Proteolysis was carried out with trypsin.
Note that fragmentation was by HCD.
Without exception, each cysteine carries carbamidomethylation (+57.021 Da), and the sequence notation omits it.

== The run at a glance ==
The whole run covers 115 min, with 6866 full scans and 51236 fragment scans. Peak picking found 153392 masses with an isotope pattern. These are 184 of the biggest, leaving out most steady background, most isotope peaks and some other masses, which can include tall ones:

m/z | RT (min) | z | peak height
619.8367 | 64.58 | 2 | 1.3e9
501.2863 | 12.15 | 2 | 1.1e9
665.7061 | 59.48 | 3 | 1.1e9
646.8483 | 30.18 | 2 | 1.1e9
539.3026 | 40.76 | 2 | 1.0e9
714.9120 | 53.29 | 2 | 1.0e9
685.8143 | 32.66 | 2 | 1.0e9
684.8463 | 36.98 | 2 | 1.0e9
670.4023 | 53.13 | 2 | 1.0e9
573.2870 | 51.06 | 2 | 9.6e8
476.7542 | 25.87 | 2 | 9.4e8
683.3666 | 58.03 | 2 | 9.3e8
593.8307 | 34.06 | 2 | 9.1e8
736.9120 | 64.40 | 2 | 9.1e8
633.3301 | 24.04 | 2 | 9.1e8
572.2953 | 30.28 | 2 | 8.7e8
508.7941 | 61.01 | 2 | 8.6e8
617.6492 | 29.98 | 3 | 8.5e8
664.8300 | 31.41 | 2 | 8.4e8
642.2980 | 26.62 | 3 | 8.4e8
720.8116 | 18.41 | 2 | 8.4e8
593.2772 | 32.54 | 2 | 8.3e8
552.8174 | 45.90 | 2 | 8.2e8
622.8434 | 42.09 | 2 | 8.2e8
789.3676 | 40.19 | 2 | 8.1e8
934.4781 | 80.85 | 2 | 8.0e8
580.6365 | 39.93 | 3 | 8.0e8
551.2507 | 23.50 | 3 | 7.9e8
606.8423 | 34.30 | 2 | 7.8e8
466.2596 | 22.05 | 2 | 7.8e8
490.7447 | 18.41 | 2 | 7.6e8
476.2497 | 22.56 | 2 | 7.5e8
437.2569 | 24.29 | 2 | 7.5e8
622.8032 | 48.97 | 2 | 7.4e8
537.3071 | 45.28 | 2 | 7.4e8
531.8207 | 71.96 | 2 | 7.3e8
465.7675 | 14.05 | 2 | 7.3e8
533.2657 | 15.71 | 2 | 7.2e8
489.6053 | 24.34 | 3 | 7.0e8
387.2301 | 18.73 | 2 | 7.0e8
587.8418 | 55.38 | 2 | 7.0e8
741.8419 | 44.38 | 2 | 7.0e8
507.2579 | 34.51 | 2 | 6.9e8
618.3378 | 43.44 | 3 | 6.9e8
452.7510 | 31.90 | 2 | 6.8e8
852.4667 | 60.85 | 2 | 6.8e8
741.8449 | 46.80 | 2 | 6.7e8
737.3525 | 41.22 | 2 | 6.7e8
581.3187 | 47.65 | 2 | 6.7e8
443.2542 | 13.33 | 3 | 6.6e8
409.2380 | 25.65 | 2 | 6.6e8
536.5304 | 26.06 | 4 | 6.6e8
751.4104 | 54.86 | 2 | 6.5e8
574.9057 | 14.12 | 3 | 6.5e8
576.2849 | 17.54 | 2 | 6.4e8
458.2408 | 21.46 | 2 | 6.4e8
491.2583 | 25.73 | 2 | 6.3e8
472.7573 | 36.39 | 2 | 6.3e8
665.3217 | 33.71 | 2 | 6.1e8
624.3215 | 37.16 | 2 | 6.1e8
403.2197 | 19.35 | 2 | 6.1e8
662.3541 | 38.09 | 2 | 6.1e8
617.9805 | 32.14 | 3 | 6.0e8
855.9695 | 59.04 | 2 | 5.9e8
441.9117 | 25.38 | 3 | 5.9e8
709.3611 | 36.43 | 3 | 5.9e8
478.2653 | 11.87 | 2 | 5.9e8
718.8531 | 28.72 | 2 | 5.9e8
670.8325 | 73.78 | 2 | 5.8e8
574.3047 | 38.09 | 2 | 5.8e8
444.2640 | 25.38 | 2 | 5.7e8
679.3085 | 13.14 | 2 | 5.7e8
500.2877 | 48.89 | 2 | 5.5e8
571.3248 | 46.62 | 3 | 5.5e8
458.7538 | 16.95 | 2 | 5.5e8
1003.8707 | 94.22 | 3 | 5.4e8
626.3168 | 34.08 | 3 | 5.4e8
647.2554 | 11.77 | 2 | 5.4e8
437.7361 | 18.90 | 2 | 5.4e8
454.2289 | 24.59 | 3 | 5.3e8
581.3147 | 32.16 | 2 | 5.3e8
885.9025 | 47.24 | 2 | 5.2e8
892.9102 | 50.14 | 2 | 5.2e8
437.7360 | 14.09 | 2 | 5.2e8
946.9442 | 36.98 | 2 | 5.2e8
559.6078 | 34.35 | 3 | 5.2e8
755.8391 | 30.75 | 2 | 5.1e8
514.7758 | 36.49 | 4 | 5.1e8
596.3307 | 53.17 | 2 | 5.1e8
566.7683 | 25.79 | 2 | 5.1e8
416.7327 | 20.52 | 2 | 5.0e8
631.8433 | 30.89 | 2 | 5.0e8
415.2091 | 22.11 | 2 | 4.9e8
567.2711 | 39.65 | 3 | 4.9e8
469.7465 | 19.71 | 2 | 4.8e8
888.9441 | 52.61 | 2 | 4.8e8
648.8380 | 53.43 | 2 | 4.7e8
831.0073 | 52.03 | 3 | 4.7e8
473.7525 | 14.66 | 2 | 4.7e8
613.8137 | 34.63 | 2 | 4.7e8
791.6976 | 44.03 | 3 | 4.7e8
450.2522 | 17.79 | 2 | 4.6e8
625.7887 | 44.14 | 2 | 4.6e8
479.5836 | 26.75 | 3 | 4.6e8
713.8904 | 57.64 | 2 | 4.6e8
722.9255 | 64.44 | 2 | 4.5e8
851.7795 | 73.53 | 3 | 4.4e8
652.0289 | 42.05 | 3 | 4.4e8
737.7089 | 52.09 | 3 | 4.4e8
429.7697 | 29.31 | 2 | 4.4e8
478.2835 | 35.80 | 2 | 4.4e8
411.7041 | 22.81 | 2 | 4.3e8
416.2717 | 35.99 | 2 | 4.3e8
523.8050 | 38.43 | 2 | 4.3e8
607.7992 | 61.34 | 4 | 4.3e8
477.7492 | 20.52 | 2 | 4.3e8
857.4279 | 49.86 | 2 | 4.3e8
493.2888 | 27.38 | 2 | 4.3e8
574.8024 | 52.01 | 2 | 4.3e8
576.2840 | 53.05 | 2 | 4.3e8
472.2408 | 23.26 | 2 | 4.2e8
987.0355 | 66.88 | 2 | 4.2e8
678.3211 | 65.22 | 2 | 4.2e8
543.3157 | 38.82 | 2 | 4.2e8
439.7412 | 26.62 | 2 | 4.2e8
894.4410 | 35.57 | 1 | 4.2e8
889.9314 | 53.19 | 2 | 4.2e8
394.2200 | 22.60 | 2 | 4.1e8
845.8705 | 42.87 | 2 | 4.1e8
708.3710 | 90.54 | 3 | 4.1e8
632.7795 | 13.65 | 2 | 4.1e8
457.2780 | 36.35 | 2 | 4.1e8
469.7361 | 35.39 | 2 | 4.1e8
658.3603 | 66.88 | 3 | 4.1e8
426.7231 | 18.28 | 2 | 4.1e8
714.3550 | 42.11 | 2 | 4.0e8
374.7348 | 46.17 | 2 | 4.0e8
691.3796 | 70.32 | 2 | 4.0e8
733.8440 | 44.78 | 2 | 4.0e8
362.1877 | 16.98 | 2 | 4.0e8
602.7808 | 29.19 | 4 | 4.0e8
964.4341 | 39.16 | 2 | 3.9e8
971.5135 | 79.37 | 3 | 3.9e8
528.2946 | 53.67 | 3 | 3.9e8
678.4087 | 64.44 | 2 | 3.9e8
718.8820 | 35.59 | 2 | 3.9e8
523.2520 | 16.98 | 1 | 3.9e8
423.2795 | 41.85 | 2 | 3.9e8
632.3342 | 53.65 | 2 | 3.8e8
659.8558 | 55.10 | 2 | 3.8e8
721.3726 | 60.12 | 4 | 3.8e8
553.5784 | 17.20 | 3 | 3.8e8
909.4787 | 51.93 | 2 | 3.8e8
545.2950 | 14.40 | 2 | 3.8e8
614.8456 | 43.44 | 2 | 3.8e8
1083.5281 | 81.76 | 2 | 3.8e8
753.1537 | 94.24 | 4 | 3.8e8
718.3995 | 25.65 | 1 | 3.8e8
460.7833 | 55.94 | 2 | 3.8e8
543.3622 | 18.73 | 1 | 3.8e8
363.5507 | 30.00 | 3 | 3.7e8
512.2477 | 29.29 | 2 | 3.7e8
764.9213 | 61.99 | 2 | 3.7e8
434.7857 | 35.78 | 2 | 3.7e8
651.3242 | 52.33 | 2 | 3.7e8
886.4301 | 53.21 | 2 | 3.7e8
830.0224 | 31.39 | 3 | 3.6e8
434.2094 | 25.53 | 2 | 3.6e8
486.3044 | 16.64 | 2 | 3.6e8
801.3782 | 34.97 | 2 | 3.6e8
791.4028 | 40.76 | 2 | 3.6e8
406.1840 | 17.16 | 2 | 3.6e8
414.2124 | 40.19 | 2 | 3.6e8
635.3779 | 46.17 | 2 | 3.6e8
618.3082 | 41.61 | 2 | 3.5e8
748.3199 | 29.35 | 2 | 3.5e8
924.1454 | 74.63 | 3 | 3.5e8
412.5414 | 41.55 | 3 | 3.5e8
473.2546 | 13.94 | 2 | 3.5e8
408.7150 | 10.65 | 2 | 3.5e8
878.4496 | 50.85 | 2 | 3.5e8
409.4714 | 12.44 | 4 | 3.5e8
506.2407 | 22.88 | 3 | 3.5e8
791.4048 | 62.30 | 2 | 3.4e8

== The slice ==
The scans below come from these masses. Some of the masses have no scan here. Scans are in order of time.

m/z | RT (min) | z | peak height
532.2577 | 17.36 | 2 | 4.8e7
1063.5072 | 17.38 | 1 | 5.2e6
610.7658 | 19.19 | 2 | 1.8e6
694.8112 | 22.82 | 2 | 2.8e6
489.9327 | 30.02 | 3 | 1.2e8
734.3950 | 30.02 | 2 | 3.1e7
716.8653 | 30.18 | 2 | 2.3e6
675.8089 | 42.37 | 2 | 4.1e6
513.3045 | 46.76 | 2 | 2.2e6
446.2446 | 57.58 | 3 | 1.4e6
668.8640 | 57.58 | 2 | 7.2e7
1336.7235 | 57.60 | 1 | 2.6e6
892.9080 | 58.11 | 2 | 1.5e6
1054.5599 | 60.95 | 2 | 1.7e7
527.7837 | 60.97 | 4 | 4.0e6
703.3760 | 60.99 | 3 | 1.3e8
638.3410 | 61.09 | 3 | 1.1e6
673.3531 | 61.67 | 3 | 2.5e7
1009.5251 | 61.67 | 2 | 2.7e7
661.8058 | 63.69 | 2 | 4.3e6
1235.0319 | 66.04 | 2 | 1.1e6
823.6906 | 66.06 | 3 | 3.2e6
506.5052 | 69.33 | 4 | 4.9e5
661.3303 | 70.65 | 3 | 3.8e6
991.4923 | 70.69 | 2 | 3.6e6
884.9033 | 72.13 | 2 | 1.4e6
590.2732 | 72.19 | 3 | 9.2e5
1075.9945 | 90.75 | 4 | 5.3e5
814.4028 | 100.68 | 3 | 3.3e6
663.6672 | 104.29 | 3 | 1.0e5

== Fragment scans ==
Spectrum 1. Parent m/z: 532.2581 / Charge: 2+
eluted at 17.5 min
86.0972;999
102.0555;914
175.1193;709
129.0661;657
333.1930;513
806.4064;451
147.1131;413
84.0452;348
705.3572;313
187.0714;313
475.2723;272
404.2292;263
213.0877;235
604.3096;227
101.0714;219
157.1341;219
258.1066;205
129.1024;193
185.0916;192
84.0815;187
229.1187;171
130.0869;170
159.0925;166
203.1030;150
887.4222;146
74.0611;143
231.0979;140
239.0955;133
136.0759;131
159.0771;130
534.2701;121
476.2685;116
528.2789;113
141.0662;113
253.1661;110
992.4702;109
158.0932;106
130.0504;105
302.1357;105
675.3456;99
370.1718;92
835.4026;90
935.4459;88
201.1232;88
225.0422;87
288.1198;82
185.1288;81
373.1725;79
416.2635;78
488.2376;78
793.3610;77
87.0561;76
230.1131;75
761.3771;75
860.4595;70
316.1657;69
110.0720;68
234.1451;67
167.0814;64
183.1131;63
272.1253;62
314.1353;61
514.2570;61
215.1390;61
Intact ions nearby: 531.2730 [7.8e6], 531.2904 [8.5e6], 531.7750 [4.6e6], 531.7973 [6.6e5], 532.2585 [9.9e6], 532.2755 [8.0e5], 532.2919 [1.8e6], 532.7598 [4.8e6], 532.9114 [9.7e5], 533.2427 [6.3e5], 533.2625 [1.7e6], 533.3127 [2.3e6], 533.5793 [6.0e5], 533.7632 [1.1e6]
Peak labels:
147.1131  y1
333.1930  y2
404.2292  y3
475.2723  y4
604.3096  y5
705.3572  y6
806.4064  y7
935.4459  y8
992.4702  y9
129.0661  b2
258.1066  b3
129.1024  y1-18
130.0869  y1-17
316.1657  y2-17
101.0714  a2
230.1131  a3
272.1253  int EAA
288.1198  int GET
302.1357  int TEA
373.1725  int TEAA
74.0611  immonium T
84.0452  immonium E-18
84.0815  immonium K-17
102.0555  immonium E
159.0925  immonium W
Candidates:
1) AGETTEAAWK [0.99]

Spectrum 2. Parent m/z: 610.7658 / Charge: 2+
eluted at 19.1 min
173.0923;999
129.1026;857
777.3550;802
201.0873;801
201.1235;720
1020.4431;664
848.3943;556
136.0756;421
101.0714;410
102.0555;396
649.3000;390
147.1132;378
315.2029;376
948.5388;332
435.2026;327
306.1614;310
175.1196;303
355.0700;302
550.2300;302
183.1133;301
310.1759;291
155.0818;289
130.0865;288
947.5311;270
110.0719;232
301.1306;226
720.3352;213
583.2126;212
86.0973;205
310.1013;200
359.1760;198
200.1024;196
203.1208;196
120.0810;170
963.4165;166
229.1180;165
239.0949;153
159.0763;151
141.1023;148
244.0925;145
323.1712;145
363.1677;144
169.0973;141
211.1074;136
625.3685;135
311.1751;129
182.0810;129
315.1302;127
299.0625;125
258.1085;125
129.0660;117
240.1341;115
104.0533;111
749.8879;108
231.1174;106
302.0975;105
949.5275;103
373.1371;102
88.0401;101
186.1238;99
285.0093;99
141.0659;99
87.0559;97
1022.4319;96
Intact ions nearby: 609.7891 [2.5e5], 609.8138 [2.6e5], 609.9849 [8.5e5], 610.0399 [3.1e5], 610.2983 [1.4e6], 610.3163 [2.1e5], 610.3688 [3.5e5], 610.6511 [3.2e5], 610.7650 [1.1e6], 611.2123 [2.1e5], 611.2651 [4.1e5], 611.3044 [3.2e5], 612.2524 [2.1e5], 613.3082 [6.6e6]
Peak labels:
175.1196  y1
306.1614  y2
435.2026  y3
550.2300  y4
649.3000  y5
720.3352  y6
777.3550  y7
848.3943  y8
963.4165  y9
1020.4431  y10
201.0873  b2
258.1085  b3
373.1371  b4
173.0923  a2
200.1024  int AGA
244.0925  int GDA
302.0975  int EGD
315.1302  int DAGA
88.0401  immonium D
102.0555  immonium E
104.0533  immonium M
Candidates:
1) AEGDAGAVDEMR [0.99]

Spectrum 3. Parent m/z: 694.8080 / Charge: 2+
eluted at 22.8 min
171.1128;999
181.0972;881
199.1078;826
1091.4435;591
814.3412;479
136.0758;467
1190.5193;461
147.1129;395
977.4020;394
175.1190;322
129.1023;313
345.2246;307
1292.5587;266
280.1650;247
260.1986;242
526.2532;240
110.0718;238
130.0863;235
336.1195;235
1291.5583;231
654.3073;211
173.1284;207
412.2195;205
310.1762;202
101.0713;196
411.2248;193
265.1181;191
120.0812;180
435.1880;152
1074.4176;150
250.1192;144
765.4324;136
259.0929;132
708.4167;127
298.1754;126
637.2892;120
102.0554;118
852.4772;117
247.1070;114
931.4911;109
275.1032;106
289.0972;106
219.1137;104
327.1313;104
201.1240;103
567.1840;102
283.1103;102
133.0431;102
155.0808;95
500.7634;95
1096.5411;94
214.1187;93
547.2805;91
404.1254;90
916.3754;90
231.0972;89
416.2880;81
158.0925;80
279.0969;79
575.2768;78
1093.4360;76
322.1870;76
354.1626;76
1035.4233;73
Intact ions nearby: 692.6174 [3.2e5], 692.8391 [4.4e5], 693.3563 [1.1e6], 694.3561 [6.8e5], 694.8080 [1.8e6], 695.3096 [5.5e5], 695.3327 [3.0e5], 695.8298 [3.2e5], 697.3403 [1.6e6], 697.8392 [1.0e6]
Peak labels:
147.1129  y1
310.1762  y2
411.2248  y3
526.2532  y4
654.3073  y5
814.3412  y6
977.4020  y7
1091.4435  y8
1190.5193  y9
1291.5583  y10
199.1078  b2
298.1754  b3
412.2195  b4
575.2768  b5
129.1023  y1-18
130.0863  y1-17
637.2892  y5-17
1074.4176  y8-17
181.0972  b2-18
280.1650  b3-18
171.1128  a2
173.1284  int TV-28
201.1240  int TV
214.1187  int VN
247.1070  int TY-18
265.1181  int TY
289.0972  int CQ
404.1254  int CQD
567.1840  int YCQD
101.0713  immonium Q
133.0431  immonium C(cam)
136.0758  immonium Y
1292.5587  y10 M+1
Candidates:
1) PTVNYCQDTYK [0.90]

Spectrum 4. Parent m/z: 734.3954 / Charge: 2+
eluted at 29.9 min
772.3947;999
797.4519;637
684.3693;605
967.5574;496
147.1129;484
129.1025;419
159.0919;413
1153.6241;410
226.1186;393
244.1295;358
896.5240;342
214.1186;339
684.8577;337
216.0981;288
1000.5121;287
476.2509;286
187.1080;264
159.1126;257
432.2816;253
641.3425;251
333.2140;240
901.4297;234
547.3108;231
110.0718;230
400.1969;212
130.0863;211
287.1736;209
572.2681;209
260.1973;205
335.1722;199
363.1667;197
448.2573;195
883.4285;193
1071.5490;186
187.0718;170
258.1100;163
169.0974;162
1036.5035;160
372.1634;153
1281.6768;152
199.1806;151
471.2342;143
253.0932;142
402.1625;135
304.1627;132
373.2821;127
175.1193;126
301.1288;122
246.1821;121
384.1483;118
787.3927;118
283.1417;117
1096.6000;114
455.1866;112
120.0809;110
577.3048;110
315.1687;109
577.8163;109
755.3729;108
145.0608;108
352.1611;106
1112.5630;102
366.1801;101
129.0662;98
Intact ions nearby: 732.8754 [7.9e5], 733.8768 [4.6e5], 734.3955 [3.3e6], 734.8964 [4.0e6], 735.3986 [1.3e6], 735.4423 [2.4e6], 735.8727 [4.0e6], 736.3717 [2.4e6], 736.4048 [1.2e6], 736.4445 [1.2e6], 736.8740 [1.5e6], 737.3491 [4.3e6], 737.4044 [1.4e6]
Peak labels:
147.1129  y1
246.1821  y2
333.2140  y3
432.2816  y4
547.3108  y5
684.3693  y6
797.4519  y7
896.5240  y8
967.5574  y9
1096.6000  y10
1153.6241  y11
1281.6768  y13
641.3425  y13^2+
684.8577  y14^2+
187.1080  b2
244.1295  b3
315.1687  b4
572.2681  b7
1036.5035  b11
129.1025  y1-18
130.0863  y1-17
169.0974  b2-18
226.1186  b3-18
159.1126  a2
287.1736  a4
129.0662  int GA
145.0608  int SG
187.0718  int GE
216.0981  int SGA
253.0932  int HD
258.1100  int AGE
352.1611  int HDV
366.1801  int IHD
110.0718  immonium H
Candidates:
1) VSGAGEAVIHDVSVK [0.99]

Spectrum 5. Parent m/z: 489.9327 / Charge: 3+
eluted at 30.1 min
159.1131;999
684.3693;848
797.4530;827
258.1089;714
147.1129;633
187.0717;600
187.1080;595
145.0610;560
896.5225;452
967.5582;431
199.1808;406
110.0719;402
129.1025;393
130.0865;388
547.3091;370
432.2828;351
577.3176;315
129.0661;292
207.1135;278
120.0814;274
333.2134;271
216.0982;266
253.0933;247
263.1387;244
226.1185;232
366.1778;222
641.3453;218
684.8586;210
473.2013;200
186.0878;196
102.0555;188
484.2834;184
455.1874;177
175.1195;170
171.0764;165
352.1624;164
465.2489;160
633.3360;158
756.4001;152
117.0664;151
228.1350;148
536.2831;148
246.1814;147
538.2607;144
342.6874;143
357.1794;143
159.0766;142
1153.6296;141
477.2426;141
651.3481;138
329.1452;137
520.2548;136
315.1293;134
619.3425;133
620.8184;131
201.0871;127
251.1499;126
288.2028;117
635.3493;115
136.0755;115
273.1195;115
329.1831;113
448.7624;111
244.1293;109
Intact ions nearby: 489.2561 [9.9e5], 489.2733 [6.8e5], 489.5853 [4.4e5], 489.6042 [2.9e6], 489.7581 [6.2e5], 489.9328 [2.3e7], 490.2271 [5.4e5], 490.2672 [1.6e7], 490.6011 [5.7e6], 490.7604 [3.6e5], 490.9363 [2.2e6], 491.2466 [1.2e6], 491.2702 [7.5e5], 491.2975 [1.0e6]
The same neutral mass as scan 4, at another charge and at about the same time. Shared peaks include scan 4's y5, y6, y7, y8, y9, y11, y13^2+ and y14^2+.
Peak labels:
147.1129  y1
246.1814  y2
333.2134  y3
432.2828  y4
547.3091  y5
684.3693  y6
342.6874  y6^2+
797.4530  y7
896.5225  y8
448.7624  y8^2+
967.5582  y9
484.2834  y9^2+
1153.6296  y11
577.3176  y11^2+
641.3453  y13^2+
684.8586  y14^2+
187.1080  b2
244.1293  b3
129.1025  y1-18
130.0865  y1-17
226.1185  b3-18
159.1131  a2
117.0664  int SG-28
129.0661  int GA
145.0610  int SG
159.0766  int GE-28
186.0878  int GAG
187.0717  int GE
201.0871  int EA
216.0982  int SGA
251.1499  int IH
253.0933  int HD
258.1089  int AGE
273.1195  int SGAG
315.1293  int GAGE
329.1452  int AGEA
352.1624  int HDV
357.1794  int GEAV
366.1778  int IHD
465.2489  int VIHD
102.0555  immonium E
110.0719  immonium H
Candidates:
1) VSGAGEAVIHDVSVK [0.99]

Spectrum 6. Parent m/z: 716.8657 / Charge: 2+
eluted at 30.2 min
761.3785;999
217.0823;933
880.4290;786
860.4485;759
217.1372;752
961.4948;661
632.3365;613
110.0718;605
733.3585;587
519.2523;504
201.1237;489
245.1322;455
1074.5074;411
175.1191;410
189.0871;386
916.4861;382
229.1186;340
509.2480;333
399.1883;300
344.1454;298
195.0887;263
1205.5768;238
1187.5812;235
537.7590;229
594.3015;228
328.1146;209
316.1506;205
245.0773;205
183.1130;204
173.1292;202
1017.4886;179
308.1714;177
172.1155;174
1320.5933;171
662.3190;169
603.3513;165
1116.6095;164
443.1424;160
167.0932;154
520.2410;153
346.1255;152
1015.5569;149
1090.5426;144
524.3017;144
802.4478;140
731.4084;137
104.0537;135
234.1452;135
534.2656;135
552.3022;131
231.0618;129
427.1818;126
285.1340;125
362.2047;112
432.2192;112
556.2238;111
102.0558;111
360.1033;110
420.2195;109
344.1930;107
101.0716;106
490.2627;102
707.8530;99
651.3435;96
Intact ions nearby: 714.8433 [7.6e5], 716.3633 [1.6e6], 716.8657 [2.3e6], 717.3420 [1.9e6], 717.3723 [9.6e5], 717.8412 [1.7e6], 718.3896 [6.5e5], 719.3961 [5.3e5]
Peak labels:
175.1191  y1
420.2195  y4
534.2656  y5
662.3190  y6
733.3585  y7
880.4290  y8
1017.4886  y9
509.2480  y9^2+
1074.5074  y10
537.7590  y10^2+
1187.5812  y11
594.3015  y11^2+
245.1322  b2
552.3022  b5
217.1372  a2
524.3017  a5
707.8530  p-17^2+
308.1714  int LGH
101.0716  immonium Q
104.0537  immonium M
110.0718  immonium H
Candidates:
1) MLLGHFAQNGTSR selected as M+1 [0.99]

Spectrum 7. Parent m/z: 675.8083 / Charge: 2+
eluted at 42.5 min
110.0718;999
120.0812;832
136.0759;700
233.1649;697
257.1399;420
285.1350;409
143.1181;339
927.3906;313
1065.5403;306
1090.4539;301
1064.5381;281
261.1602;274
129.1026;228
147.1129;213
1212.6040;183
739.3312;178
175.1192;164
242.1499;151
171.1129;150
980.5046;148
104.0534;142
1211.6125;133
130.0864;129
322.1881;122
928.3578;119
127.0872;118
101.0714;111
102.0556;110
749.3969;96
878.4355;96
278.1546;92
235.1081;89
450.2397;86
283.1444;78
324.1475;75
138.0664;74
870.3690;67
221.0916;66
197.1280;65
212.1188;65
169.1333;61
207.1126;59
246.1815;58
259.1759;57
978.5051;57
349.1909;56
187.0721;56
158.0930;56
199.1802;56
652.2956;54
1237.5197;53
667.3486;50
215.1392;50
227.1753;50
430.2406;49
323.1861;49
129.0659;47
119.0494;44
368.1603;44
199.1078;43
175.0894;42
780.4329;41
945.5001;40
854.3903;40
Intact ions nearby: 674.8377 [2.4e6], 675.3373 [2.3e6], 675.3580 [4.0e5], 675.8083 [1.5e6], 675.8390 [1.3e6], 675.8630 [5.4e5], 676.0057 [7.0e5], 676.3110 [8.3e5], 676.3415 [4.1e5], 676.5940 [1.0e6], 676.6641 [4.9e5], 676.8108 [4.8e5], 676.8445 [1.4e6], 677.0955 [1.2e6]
Peak labels:
147.1129  y1
278.1546  y2
349.1909  y3
450.2397  y4
652.2956  y6
739.3312  y7
870.3690  y8
927.3906  y9
1090.4539  y10
1237.5197  y11
261.1602  b2
129.1026  y1-18
130.0864  y1-17
233.1649  a2
221.0916  int YG
368.1603  int FYG
104.0534  immonium M
120.0812  immonium F
136.0759  immonium Y
Candidates:
1) LFYGMSSDTAMK [0.99]
Probable second peptide in the scan: HFSVEGQLEFR [z=2] - y1 175.1192, b2 285.1350, y2 322.1881, y6 749.3969, y7 878.4355, y9 1064.5381, y10 1211.6125

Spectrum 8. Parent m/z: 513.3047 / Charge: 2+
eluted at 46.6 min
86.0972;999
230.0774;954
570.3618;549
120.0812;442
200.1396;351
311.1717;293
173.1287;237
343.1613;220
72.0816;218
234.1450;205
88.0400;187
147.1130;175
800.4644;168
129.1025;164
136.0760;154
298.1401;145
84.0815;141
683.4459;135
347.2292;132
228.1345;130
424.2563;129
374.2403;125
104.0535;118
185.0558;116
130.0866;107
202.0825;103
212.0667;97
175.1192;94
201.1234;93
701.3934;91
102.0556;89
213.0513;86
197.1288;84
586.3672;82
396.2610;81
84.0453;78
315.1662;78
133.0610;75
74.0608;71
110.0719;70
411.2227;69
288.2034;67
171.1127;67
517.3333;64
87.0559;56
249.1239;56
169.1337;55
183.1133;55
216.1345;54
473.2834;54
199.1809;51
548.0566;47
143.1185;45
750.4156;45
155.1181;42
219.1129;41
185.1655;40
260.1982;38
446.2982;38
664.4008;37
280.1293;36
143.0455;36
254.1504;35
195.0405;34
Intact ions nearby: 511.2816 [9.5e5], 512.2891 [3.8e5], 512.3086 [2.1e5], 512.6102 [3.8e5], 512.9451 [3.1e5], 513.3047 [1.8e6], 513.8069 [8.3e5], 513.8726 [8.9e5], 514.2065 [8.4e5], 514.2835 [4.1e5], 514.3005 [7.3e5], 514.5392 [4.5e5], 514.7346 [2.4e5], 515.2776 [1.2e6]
Peak labels:
147.1130  y1
260.1982  y2
374.2403  y3
570.3618  y5
683.4459  y6
230.0774  b2
343.1613  b3
129.1025  y1-18
130.0866  y1-17
212.0667  b2-18
213.0513  b2-17
88.0400  a1
202.0825  a2
315.1662  a3
169.1337  int PV-28
197.1288  int PV
200.1396  int NL-28
228.1345  int NL
311.1717  int PVN
424.2563  int LPVN
72.0816  immonium V
84.0815  immonium K-17
86.0972  immonium L/I
87.0559  immonium N
Candidates:
1) DNLLPVNIK [0.99]

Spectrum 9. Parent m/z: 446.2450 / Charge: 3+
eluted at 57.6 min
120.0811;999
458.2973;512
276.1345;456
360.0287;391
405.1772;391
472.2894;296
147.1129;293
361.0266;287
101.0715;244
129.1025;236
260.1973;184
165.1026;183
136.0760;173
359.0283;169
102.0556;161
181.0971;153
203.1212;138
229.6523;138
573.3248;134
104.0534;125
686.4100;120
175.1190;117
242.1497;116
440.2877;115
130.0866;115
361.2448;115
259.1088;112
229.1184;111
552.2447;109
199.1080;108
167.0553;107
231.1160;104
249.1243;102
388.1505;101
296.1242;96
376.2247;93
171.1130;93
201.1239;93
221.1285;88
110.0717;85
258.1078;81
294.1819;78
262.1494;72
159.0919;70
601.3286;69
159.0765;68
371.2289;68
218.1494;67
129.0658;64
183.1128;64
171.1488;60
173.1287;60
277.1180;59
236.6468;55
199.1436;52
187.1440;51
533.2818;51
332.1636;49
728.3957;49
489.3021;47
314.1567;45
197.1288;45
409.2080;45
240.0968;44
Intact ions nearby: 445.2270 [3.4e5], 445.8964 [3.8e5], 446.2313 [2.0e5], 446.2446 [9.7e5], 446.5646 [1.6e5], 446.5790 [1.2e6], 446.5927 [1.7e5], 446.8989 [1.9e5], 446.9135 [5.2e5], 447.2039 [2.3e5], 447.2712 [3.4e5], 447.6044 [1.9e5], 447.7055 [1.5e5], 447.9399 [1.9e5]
Peak labels:
147.1129  y1
260.1973  y2
361.2448  y3
458.2973  y4
229.6523  y4^2+
573.3248  y5
686.4100  y6
276.1345  b2
405.1772  b3
552.2447  b4
129.1025  y1-18
130.0866  y1-17
440.2877  y4-18
259.1088  b2-17
388.1505  b3-17
171.1130  int PT-28
181.0971  int PT-18
199.1080  int PT
201.1239  int LD-28
229.1184  int LD
240.0968  int QE-18
249.1243  int EF-28
258.1078  int QE
277.1180  int EF
101.0715  immonium Q
102.0556  immonium E
120.0811  immonium F
Candidates:
1) FQEFVLDPTLK [0.99]

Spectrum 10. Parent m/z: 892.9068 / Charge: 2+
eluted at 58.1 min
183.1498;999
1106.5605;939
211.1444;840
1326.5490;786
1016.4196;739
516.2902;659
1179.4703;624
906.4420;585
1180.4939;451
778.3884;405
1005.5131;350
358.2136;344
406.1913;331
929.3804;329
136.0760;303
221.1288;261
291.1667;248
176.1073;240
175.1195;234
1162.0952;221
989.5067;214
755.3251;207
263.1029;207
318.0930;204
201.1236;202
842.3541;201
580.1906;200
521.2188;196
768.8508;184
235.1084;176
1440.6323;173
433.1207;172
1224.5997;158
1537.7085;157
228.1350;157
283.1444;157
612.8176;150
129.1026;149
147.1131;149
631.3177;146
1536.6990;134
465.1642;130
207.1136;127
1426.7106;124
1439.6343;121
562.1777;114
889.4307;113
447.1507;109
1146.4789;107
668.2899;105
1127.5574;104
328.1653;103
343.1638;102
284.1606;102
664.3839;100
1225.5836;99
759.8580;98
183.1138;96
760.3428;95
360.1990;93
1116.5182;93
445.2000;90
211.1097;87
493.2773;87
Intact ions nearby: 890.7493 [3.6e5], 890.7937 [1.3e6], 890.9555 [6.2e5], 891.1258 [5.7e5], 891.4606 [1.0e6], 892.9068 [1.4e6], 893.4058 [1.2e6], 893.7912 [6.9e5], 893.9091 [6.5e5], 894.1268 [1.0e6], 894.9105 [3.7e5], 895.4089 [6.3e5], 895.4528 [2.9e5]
Peak labels:
147.1131  y1
291.1667  y3
406.1913  y4
521.2188  y5
668.2899  y6
755.3251  y7
842.3541  y8
929.3804  y9
1016.4196  y10
1179.4703  y11
1326.5490  y12
1439.6343  y13
1536.6990  y14
768.8508  y14^2+
129.1026  y1-18
760.3428  y14-17^2+
328.1653  b3-18
221.1288  a2
358.2136  int PLF
465.1642  int SFDD
136.0760  immonium Y
1440.6323  y13 M+1
1537.7085  y14 M+1
Candidates:
1) FTPLFYSSSSFDDGSK [0.99]

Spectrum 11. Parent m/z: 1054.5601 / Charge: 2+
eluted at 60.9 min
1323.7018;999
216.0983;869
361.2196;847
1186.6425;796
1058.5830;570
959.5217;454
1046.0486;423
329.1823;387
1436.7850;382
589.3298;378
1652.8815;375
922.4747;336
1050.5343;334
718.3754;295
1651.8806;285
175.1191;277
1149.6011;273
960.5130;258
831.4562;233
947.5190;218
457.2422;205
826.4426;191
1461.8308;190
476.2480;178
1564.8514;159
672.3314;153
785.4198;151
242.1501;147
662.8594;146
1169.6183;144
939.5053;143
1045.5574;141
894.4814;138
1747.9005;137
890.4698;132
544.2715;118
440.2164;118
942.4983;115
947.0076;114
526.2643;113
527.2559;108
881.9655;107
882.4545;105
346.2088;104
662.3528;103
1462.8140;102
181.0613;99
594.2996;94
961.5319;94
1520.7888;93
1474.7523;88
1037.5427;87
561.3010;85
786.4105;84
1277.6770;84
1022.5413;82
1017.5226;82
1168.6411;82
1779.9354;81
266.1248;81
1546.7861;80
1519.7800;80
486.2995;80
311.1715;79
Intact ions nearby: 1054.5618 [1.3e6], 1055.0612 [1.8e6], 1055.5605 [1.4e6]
Peak labels:
175.1191  y1
361.2196  y3
476.2480  y4
589.3298  y5
718.3754  y6
831.4562  y7
959.5217  y8
1058.5830  y9
1186.6425  y10
1323.7018  y11
662.3528  y11^2+
1436.7850  y12
1564.8514  y13
1651.8806  y14
826.4426  y14^2+
1779.9354  y15
890.4698  y15^2+
947.0076  y16^2+
216.0983  b2
329.1823  b3
457.2422  b4
544.2715  b5
672.3314  b6
785.4198  b7
922.4747  b8
1050.5343  b9
1149.6011  b10
1519.7800  b13
1747.9005  b15
942.4983  y8-17
1168.6411  y10-18
1169.6183  y10-17
881.9655  y15-17^2+
311.1715  b3-18
440.2164  b4-17
526.2643  b5-18
894.4814  a8
1022.5413  a9
1045.5574  p-18^2+
1046.0486  p-17^2+
242.1501  int QL
266.1248  int HQ
662.8594  y11^2+ M+1
1520.7888  b13 M+1
1652.8815  y14 M+1
Candidates:
1) SQLQSQLHQVQLELDSVR [0.99]

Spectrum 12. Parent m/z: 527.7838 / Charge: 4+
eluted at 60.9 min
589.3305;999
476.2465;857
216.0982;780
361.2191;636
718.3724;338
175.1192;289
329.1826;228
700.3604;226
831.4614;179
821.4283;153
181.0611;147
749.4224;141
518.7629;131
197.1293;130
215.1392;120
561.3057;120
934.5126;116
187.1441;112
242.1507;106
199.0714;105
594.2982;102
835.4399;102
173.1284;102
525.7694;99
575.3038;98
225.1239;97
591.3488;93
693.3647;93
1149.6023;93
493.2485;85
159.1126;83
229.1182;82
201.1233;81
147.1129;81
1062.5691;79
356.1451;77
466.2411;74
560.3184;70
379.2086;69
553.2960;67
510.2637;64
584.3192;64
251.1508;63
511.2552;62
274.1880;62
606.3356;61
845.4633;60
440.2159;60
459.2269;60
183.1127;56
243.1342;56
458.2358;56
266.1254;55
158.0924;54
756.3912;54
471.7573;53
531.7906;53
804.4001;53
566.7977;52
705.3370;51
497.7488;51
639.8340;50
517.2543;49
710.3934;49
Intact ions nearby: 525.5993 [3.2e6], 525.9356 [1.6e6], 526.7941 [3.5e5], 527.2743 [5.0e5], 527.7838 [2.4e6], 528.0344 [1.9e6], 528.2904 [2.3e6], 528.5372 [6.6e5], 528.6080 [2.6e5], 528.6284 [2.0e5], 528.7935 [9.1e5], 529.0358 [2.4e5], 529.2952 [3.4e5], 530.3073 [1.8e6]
Same neutral mass as scan 11, at another charge and at about the same time. Recurring here: that scan's b3, b10, y1, y3, y4, y5, y6 and y7.
Peak labels:
175.1192  y1
274.1880  y2
361.2191  y3
476.2465  y4
589.3305  y5
718.3724  y6
831.4614  y7
216.0982  b2
329.1826  b3
525.7694  b9^2+
1149.6023  b10
575.3038  b10^2+
158.0924  y1-17
458.2358  y4-18
700.3604  y6-18
199.0714  b2-17
440.2159  b4-17
517.2543  b9-17^2+
201.1233  int LD-28
215.1392  int LE-28
225.1239  int LE-18
229.1182  int LD
242.1507  int QL
243.1342  int LE
251.1508  int LH
266.1254  int HQ
379.2086  int QLH
466.2411  int SQLH
493.2485  int HQVQ
Candidates:
1) SQLQSQLHQVQLELDSVR [0.99]

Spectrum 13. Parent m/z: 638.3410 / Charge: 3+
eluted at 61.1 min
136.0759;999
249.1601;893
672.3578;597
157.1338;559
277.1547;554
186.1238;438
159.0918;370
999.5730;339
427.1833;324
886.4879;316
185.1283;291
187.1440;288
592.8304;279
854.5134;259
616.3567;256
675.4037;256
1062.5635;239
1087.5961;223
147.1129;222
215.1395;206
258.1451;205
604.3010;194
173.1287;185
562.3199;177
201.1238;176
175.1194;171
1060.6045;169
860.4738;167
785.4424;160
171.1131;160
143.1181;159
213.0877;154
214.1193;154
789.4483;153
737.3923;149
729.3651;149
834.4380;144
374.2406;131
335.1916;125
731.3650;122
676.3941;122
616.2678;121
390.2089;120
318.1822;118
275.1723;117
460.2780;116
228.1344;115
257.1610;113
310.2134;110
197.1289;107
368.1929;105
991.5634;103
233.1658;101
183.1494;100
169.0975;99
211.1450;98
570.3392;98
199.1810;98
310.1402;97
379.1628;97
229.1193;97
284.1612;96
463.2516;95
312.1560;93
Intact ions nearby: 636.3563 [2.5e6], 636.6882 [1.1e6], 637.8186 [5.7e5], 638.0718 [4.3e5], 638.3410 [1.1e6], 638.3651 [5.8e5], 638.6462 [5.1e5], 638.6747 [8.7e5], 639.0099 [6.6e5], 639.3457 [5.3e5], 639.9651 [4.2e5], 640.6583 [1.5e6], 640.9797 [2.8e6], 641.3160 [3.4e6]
Peak labels:
147.1129  y1
335.1916  y3
463.2516  y4
562.3199  y5
675.4037  y6
1087.5961  y10
592.8304  y11^2+
171.1131  b2
729.3651  b7
143.1181  a2
Candidates:
1) LGCGLDLPPDSILVQSTK [0.99]

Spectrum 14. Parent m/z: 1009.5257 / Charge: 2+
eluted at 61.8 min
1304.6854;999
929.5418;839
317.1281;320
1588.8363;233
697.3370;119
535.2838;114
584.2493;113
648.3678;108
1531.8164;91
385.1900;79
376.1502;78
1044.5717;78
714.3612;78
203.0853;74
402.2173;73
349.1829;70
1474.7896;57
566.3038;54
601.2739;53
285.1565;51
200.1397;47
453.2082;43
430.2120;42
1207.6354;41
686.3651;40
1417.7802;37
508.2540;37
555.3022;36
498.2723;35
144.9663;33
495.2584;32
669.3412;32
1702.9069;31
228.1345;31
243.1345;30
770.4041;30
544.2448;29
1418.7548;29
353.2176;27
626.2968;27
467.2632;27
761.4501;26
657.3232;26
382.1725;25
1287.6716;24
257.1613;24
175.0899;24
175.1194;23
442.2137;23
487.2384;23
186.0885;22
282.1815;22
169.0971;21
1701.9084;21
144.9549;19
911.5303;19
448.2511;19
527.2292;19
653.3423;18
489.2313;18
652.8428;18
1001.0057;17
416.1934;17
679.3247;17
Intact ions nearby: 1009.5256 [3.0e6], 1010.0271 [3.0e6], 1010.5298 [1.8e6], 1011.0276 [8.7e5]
Peak labels:
175.1194  y1
349.1829  y3
448.2511  y4
535.2838  y5
648.3678  y6
761.4501  y7
929.5418  y9
1044.5717  y10
1207.6354  y11
1304.6854  y12
652.8428  y12^2+
1417.7802  y13
1474.7896  y14
1531.8164  y15
1588.8363  y16
1701.9084  y17
203.0853  b2
317.1281  b3
430.2120  b4
487.2384  b5
601.2739  b7
714.3612  b8
911.5303  y9-18
527.2292  b6-17
584.2493  b7-17
697.3370  b8-17
175.0899  a2
402.2173  a4
686.3651  a8
1001.0057  p-17^2+
169.0971  int PA
186.0885  int AN
200.1397  int NI-28
228.1345  int NI
282.1815  int PAI
285.1565  int NIG
376.1502  int PYD
489.2313  int LPYD
544.2448  int PYDPA
657.3232  int PYDPAI
653.3423  y12^2+ M+1
1702.9069  y17 M+1
Candidates:
1) MANIGGGLPYDPAIISVSSR [0.99]

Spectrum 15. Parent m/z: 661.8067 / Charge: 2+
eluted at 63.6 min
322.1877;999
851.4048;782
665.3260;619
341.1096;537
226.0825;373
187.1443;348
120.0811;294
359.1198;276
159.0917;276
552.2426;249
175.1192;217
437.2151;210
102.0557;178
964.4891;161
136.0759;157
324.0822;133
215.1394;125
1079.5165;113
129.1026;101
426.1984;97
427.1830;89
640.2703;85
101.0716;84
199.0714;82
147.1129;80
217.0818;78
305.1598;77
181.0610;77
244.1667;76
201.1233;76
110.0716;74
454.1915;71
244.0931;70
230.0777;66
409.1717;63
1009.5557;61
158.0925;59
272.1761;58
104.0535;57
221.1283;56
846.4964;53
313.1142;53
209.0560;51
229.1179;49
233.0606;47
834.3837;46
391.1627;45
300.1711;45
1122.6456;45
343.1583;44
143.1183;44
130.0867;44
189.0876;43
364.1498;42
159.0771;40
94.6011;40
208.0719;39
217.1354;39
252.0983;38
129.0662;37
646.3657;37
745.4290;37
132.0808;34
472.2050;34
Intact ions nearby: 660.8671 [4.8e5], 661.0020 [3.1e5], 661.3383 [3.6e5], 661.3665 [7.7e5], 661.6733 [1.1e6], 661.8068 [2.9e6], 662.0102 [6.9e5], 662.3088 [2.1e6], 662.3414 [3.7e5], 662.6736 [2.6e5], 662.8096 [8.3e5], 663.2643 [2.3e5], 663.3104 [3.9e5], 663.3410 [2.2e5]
Peak labels:
175.1192  y1
322.1877  y2
437.2151  y3
552.2426  y4
665.3260  y5
851.4048  y6
964.4891  y7
1079.5165  y8
244.0931  b2
359.1198  b3
472.2050  b4
158.0925  y1-17
305.1598  y2-17
834.3837  y6-17
226.0825  b2-18
341.1096  b3-18
454.1915  b4-18
640.2703  b5-18
102.0557  a1
201.1233  int DL-28
229.1179  int DL
230.0777  int ND
272.1761  int LW-28
300.1711  int LW
120.0811  immonium F
159.0917  immonium W
Candidates:
1) ENDLWLDDFR [0.99]

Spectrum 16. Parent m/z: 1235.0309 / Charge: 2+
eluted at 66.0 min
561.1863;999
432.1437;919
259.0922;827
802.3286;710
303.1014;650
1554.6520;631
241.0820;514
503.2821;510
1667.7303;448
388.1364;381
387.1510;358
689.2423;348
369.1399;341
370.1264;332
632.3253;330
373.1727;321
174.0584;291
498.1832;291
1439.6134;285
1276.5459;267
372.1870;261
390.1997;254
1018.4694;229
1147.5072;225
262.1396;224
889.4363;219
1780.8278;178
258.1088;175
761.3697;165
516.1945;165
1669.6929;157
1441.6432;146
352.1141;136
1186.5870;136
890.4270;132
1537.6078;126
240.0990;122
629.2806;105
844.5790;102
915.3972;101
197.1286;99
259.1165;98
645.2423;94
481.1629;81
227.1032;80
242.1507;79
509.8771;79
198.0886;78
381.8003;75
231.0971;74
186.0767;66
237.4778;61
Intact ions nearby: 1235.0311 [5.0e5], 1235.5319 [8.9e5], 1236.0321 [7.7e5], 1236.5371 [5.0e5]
Peak labels:
262.1396  y2
390.1997  y3
503.2821  y4
632.3253  y5
761.3697  y6
889.4363  y7
1018.4694  y8
1147.5072  y9
1276.5459  y10
1439.6134  y11
1554.6520  y12
1667.7303  y13
1780.8278  y14
174.0584  b1
303.1014  b2
432.1437  b3
561.1863  b4
689.2423  b5
802.3286  b6
372.1870  y3-18
373.1727  y3-17
1537.6078  y12-17
231.0971  int EE-28
240.0990  int EQ-18
241.0820  int EE-18
242.1507  int QL
258.1088  int EQ
259.0922  int EE
369.1399  int EEQ-18
370.1264  int EEE-18
387.1510  int EEQ
388.1364  int EEE
516.1945  int EEEQ
Candidates:
1) [+42.0106]-MEEEQLLDYEEEQEEIQDK [0.99]

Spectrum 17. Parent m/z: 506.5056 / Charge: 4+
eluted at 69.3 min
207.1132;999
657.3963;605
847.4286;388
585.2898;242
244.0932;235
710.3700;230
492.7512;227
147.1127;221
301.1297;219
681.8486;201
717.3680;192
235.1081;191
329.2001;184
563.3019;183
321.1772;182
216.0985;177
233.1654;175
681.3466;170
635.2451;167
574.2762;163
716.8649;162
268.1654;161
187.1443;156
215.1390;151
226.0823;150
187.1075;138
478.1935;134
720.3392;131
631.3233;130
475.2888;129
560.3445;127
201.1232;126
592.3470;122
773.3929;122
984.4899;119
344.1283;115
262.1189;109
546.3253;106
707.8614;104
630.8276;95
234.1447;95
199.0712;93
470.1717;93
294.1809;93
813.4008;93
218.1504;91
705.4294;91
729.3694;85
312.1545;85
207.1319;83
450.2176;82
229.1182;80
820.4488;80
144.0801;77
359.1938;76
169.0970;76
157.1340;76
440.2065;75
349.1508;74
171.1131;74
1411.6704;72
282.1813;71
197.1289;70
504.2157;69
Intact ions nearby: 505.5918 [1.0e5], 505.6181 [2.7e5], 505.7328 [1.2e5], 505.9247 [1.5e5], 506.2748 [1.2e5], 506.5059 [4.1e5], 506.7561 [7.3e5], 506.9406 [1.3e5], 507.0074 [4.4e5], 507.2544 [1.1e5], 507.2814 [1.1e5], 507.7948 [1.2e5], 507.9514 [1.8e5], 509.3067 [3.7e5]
Peak labels:
147.1127  y1
234.1447  y2
321.1772  y3
450.2176  y4
563.3019  y5
710.3700  y6
847.4286  y7
984.4899  y8
492.7512  y8^2+
574.2762  y9^2+
630.8276  y10^2+
681.3466  y11^2+
716.8649  y12^2+
235.1081  b2
349.1508  b3
478.1935  b4
707.8614  y12-18^2+
207.1132  a2
631.3233  y10^2+ M+1
681.8486  y11^2+ M+1
717.3680  y12^2+ M+1
Candidates:
1) SFNEIATLYHHFLESSK [0.99]
Probable second peptide in the scan: TPLSADLDLNFLAK [z=3] - y2 218.1504, b6 585.2898, y5 592.3470, y6 705.4294, b8 813.4008

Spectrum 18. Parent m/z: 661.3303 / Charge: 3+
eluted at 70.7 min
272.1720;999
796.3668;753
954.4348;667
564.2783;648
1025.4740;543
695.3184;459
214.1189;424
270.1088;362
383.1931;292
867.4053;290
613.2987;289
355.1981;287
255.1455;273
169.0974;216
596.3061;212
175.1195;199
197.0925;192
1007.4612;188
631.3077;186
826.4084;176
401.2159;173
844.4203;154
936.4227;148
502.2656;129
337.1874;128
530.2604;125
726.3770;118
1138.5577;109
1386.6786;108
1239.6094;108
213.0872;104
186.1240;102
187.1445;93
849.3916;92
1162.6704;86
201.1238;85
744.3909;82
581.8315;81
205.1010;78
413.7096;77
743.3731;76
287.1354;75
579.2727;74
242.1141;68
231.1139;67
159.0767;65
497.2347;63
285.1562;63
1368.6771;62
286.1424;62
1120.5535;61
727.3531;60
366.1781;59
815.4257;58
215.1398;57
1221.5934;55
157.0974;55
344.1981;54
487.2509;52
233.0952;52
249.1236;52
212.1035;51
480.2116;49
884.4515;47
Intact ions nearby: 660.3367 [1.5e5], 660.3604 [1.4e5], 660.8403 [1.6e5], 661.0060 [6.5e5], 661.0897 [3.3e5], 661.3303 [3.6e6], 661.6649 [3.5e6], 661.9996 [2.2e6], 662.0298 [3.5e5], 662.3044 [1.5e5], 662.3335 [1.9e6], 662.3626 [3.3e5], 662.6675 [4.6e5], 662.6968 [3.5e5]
Peak labels:
175.1195  y1
272.1720  y2
401.2159  y3
564.2783  y4
695.3184  y5
796.3668  y6
867.4053  y7
954.4348  y8
1025.4740  y9
1138.5577  y10
1239.6094  y11
1386.6786  y12
214.1189  b2
596.3061  b6
743.3731  b7
844.4203  b8
255.1455  y2-17
849.3916  y7-18
936.4227  y8-18
1007.4612  y9-18
1120.5535  y10-18
1221.5934  y11-18
197.0925  b2-17
579.2727  b6-17
826.4084  b8-18
186.1240  a2
159.0767  int AS
187.1445  int TI-28
205.1010  int TM-28
212.1035  int NP
213.0872  int PD
215.1398  int TI
231.1139  int FT-18
233.0952  int TM
249.1236  int FT
270.1088  int PDG
286.1424  int DGI
383.1931  int PDGI
530.2604  int PDGIF
631.3077  int PDGIFT
Candidates:
1) VNPDGIFTIASATMYEPR [0.99]

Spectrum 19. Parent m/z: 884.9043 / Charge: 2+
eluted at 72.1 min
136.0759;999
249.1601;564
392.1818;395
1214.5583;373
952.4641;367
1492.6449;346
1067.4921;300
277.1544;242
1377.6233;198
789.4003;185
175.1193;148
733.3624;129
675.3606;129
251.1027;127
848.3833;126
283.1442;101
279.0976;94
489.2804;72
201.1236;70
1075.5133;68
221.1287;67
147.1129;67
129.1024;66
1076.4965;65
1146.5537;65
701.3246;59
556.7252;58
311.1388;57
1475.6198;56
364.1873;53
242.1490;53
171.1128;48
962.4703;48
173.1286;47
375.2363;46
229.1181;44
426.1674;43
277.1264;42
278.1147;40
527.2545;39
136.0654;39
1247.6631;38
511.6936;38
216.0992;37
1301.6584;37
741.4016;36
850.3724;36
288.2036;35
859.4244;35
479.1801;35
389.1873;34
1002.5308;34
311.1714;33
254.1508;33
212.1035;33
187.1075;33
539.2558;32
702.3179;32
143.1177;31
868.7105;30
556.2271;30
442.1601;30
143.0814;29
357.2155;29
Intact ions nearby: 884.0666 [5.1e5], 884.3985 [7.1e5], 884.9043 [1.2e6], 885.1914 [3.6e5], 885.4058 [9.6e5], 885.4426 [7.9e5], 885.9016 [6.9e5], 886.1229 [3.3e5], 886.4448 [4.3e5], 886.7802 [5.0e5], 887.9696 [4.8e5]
Peak labels:
175.1193  y1
288.2036  y2
375.2363  y3
489.2804  y4
675.3606  y5
789.4003  y6
952.4641  y7
1067.4921  y8
1214.5583  y9
1377.6233  y10
1492.6449  y11
277.1544  b2
392.1818  b3
702.3179  b5
1475.6198  y11-17
249.1601  a2
364.1873  a3
173.1286  int SL-28
201.1236  int SL
229.1181  int LD
251.1027  int DY-28
278.1147  int YN
279.0976  int DY
283.1442  int YF-28
311.1388  int YF
426.1674  int DYF
136.0759  immonium Y
Candidates:
1) YLDYFDYNWNSLR [0.99]

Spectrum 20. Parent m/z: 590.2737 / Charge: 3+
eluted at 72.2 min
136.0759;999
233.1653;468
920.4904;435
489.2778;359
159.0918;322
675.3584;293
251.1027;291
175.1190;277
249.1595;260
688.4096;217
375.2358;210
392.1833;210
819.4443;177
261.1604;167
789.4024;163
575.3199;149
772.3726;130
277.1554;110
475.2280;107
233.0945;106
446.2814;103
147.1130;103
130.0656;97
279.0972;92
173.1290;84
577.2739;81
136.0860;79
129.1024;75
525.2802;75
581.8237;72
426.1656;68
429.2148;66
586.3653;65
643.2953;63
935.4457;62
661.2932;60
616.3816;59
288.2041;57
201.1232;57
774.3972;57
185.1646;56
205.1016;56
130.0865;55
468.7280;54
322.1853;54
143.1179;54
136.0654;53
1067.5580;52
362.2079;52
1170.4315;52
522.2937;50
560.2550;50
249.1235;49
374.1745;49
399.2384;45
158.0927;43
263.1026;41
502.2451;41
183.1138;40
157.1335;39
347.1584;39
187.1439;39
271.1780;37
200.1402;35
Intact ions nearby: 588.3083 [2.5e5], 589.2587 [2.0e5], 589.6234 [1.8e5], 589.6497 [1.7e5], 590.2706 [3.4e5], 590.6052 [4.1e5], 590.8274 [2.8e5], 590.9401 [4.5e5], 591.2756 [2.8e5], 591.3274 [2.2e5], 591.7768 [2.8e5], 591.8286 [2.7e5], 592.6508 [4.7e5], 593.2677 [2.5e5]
Same neutral mass as scan 19, at another charge and at about the same time. Recurring here: scan 19's b2, b3, y1, y2, y3, y4, y5 and y6.
Peak labels:
175.1190  y1
288.2041  y2
375.2358  y3
489.2778  y4
675.3584  y5
789.4024  y6
277.1554  b2
392.1833  b3
158.0927  y1-17
271.1780  y2-17
772.3726  y6-17
935.4457  y7-17
374.1745  b3-18
249.1595  a2
173.1290  int SL-28
183.1138  int SL-18
201.1232  int SL
251.1027  int DY-28
263.1026  int FD
279.0972  int DY
426.1656  int DYF
136.0759  immonium Y
159.0918  immonium W
Candidates:
1) YLDYFDYNWNSLR [0.99]

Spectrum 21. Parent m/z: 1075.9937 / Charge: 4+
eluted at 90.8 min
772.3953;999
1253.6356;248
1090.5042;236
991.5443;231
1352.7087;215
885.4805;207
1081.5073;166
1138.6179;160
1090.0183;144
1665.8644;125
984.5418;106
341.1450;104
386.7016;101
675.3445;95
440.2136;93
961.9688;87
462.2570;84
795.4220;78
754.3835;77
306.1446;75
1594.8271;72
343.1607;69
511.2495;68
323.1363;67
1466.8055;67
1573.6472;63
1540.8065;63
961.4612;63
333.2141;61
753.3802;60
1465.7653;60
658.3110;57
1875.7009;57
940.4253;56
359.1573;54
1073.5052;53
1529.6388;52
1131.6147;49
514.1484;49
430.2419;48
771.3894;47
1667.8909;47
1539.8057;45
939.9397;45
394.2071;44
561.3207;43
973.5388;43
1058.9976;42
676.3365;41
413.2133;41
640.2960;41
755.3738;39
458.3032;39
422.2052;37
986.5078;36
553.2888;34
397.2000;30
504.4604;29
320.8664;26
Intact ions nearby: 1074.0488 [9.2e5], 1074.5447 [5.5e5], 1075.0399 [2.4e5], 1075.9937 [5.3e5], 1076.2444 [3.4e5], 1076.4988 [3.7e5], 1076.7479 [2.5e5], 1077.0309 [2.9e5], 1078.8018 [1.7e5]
Peak labels:
430.2419  y4
675.3445  y7
772.3953  y8
386.7016  y8^2+
885.4805  y9
984.5418  y10
1131.6147  y11
306.1446  b3
940.4253  b9
413.2133  y4-17
658.3110  y7-17
754.3835  y8-18
755.3738  y8-17
343.1607  int NVE
440.2136  int PSGTP
Candidates:
1) AAYYSNGNVEIASN[+0.9840]WLMEHMDDSDINDLFVIPSGTPSAR [0.20]
2) AAYYSNGNVEIASNWLMEHMDDSDIN[+0.9840]DLFVIPSGTPSAR [0.15]
3) AAYYSN[+0.9840]GNVEIASNWLMEHMDDSDINDLFVIPSGTPSAR [0.15]

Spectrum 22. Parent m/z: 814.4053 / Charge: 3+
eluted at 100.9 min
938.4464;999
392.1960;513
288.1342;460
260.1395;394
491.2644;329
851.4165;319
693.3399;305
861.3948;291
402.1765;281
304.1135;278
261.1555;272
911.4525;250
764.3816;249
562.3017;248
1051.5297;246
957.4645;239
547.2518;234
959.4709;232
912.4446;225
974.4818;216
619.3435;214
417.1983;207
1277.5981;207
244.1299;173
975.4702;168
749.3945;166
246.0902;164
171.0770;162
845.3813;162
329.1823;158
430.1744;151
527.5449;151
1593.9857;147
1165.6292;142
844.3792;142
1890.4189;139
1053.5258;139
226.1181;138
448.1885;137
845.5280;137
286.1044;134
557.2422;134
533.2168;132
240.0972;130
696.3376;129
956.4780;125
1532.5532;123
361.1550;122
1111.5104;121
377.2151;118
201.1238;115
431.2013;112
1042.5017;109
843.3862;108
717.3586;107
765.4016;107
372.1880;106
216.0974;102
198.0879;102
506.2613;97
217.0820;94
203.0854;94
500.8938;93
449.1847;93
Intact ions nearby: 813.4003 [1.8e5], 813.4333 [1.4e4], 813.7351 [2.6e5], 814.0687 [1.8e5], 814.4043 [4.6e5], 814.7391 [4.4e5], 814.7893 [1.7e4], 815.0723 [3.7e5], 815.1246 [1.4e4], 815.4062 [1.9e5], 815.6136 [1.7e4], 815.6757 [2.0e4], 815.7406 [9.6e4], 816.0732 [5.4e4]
Peak labels:
261.1555  y2
392.1960  y3
491.2644  y4
562.3017  y5
693.3399  y6
764.3816  y7
851.4165  y8
938.4464  y9
1051.5297  y10
288.1342  b2
402.1765  b3
533.2168  b4
861.3948  b7
974.4818  b8
1277.5981  b11
244.1299  y2-17
417.1983  y8-18^2+
843.3862  b7-18
956.4780  b8-18
260.1395  a2
198.0879  int SQ-18
201.1238  int LS
203.0854  int AM
216.0974  int SQ
217.0820  int TD
246.0902  int NM
286.1044  int STD-18
304.1135  int STD
329.1823  int SQL
361.1550  int SAMA
Candidates:
1) TWNMSQLLSTDLLSSAMAVMNK [0.99]
Probable second peptide in the scan: IGMGQIEEVIEQAEYELETTR [z=3] - y3 377.2151, y5 619.3435, y7 911.4525, b9 957.4645

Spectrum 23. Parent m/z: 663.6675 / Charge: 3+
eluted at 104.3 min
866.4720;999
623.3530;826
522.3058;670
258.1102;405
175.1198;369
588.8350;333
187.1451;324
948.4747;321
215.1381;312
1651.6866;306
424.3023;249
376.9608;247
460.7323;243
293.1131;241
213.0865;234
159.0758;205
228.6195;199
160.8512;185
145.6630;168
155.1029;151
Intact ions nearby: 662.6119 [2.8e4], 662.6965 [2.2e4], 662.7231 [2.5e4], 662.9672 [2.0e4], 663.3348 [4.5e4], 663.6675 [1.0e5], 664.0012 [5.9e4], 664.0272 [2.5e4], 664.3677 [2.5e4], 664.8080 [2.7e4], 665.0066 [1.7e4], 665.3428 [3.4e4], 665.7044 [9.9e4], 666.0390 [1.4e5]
Peak labels:
175.1198  y1
522.3058  y4
623.3530  y5
866.4720  y8
215.1381  b2
187.1451  a2
159.0758  int TG
Candidates:
1) LTTGNMFDLEGSVTFTVR selected as M+1 [0.90]

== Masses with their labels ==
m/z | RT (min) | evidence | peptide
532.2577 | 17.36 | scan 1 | AGETTEAAWK
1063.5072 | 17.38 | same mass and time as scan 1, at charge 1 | AGETTEAAWK
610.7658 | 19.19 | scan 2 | AEGDAGAVDEMR
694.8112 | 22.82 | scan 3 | PTVNYCQDTYK
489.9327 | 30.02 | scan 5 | VSGAGEAVIHDVSVK
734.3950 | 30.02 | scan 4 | VSGAGEAVIHDVSVK
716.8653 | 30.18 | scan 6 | MLLGHFAQNGTSR selected as M+1
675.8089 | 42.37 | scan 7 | LFYGMSSDTAMK
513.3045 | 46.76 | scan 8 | DNLLPVNIK
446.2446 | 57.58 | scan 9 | FQEFVLDPTLK
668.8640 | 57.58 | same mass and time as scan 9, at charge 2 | FQEFVLDPTLK
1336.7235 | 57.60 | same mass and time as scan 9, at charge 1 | FQEFVLDPTLK
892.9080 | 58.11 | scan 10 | FTPLFYSSSSFDDGSK
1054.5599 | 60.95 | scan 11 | SQLQSQLHQVQLELDSVR
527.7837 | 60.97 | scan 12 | SQLQSQLHQVQLELDSVR
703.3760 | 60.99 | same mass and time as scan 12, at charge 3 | SQLQSQLHQVQLELDSVR
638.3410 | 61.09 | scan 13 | LGCGLDLPPDSILVQSTK
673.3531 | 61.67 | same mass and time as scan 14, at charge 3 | MANIGGGLPYDPAIISVSSR
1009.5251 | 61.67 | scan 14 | MANIGGGLPYDPAIISVSSR
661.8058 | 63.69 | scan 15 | ENDLWLDDFR
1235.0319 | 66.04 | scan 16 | [+42.0106]-MEEEQLLDYEEEQEEIQDK
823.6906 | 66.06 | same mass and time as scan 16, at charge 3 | [+42.0106]-MEEEQLLDYEEEQEEIQDK
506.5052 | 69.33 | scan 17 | SFNEIATLYHHFLESSK
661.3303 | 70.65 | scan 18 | VNPDGIFTIASATMYEPR
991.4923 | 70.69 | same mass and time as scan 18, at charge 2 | VNPDGIFTIASATMYEPR
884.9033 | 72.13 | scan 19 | YLDYFDYNWNSLR
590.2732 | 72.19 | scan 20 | YLDYFDYNWNSLR
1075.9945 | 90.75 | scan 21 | AAYYSNGNVEIASN[+0.9840]WLMEHMDDSDINDLFVIPSGTPSAR (only a guess)
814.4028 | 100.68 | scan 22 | TWNMSQLLSTDLLSSAMAVMNK
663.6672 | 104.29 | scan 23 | LTTGNMFDLEGSVTFTVR selected as M+1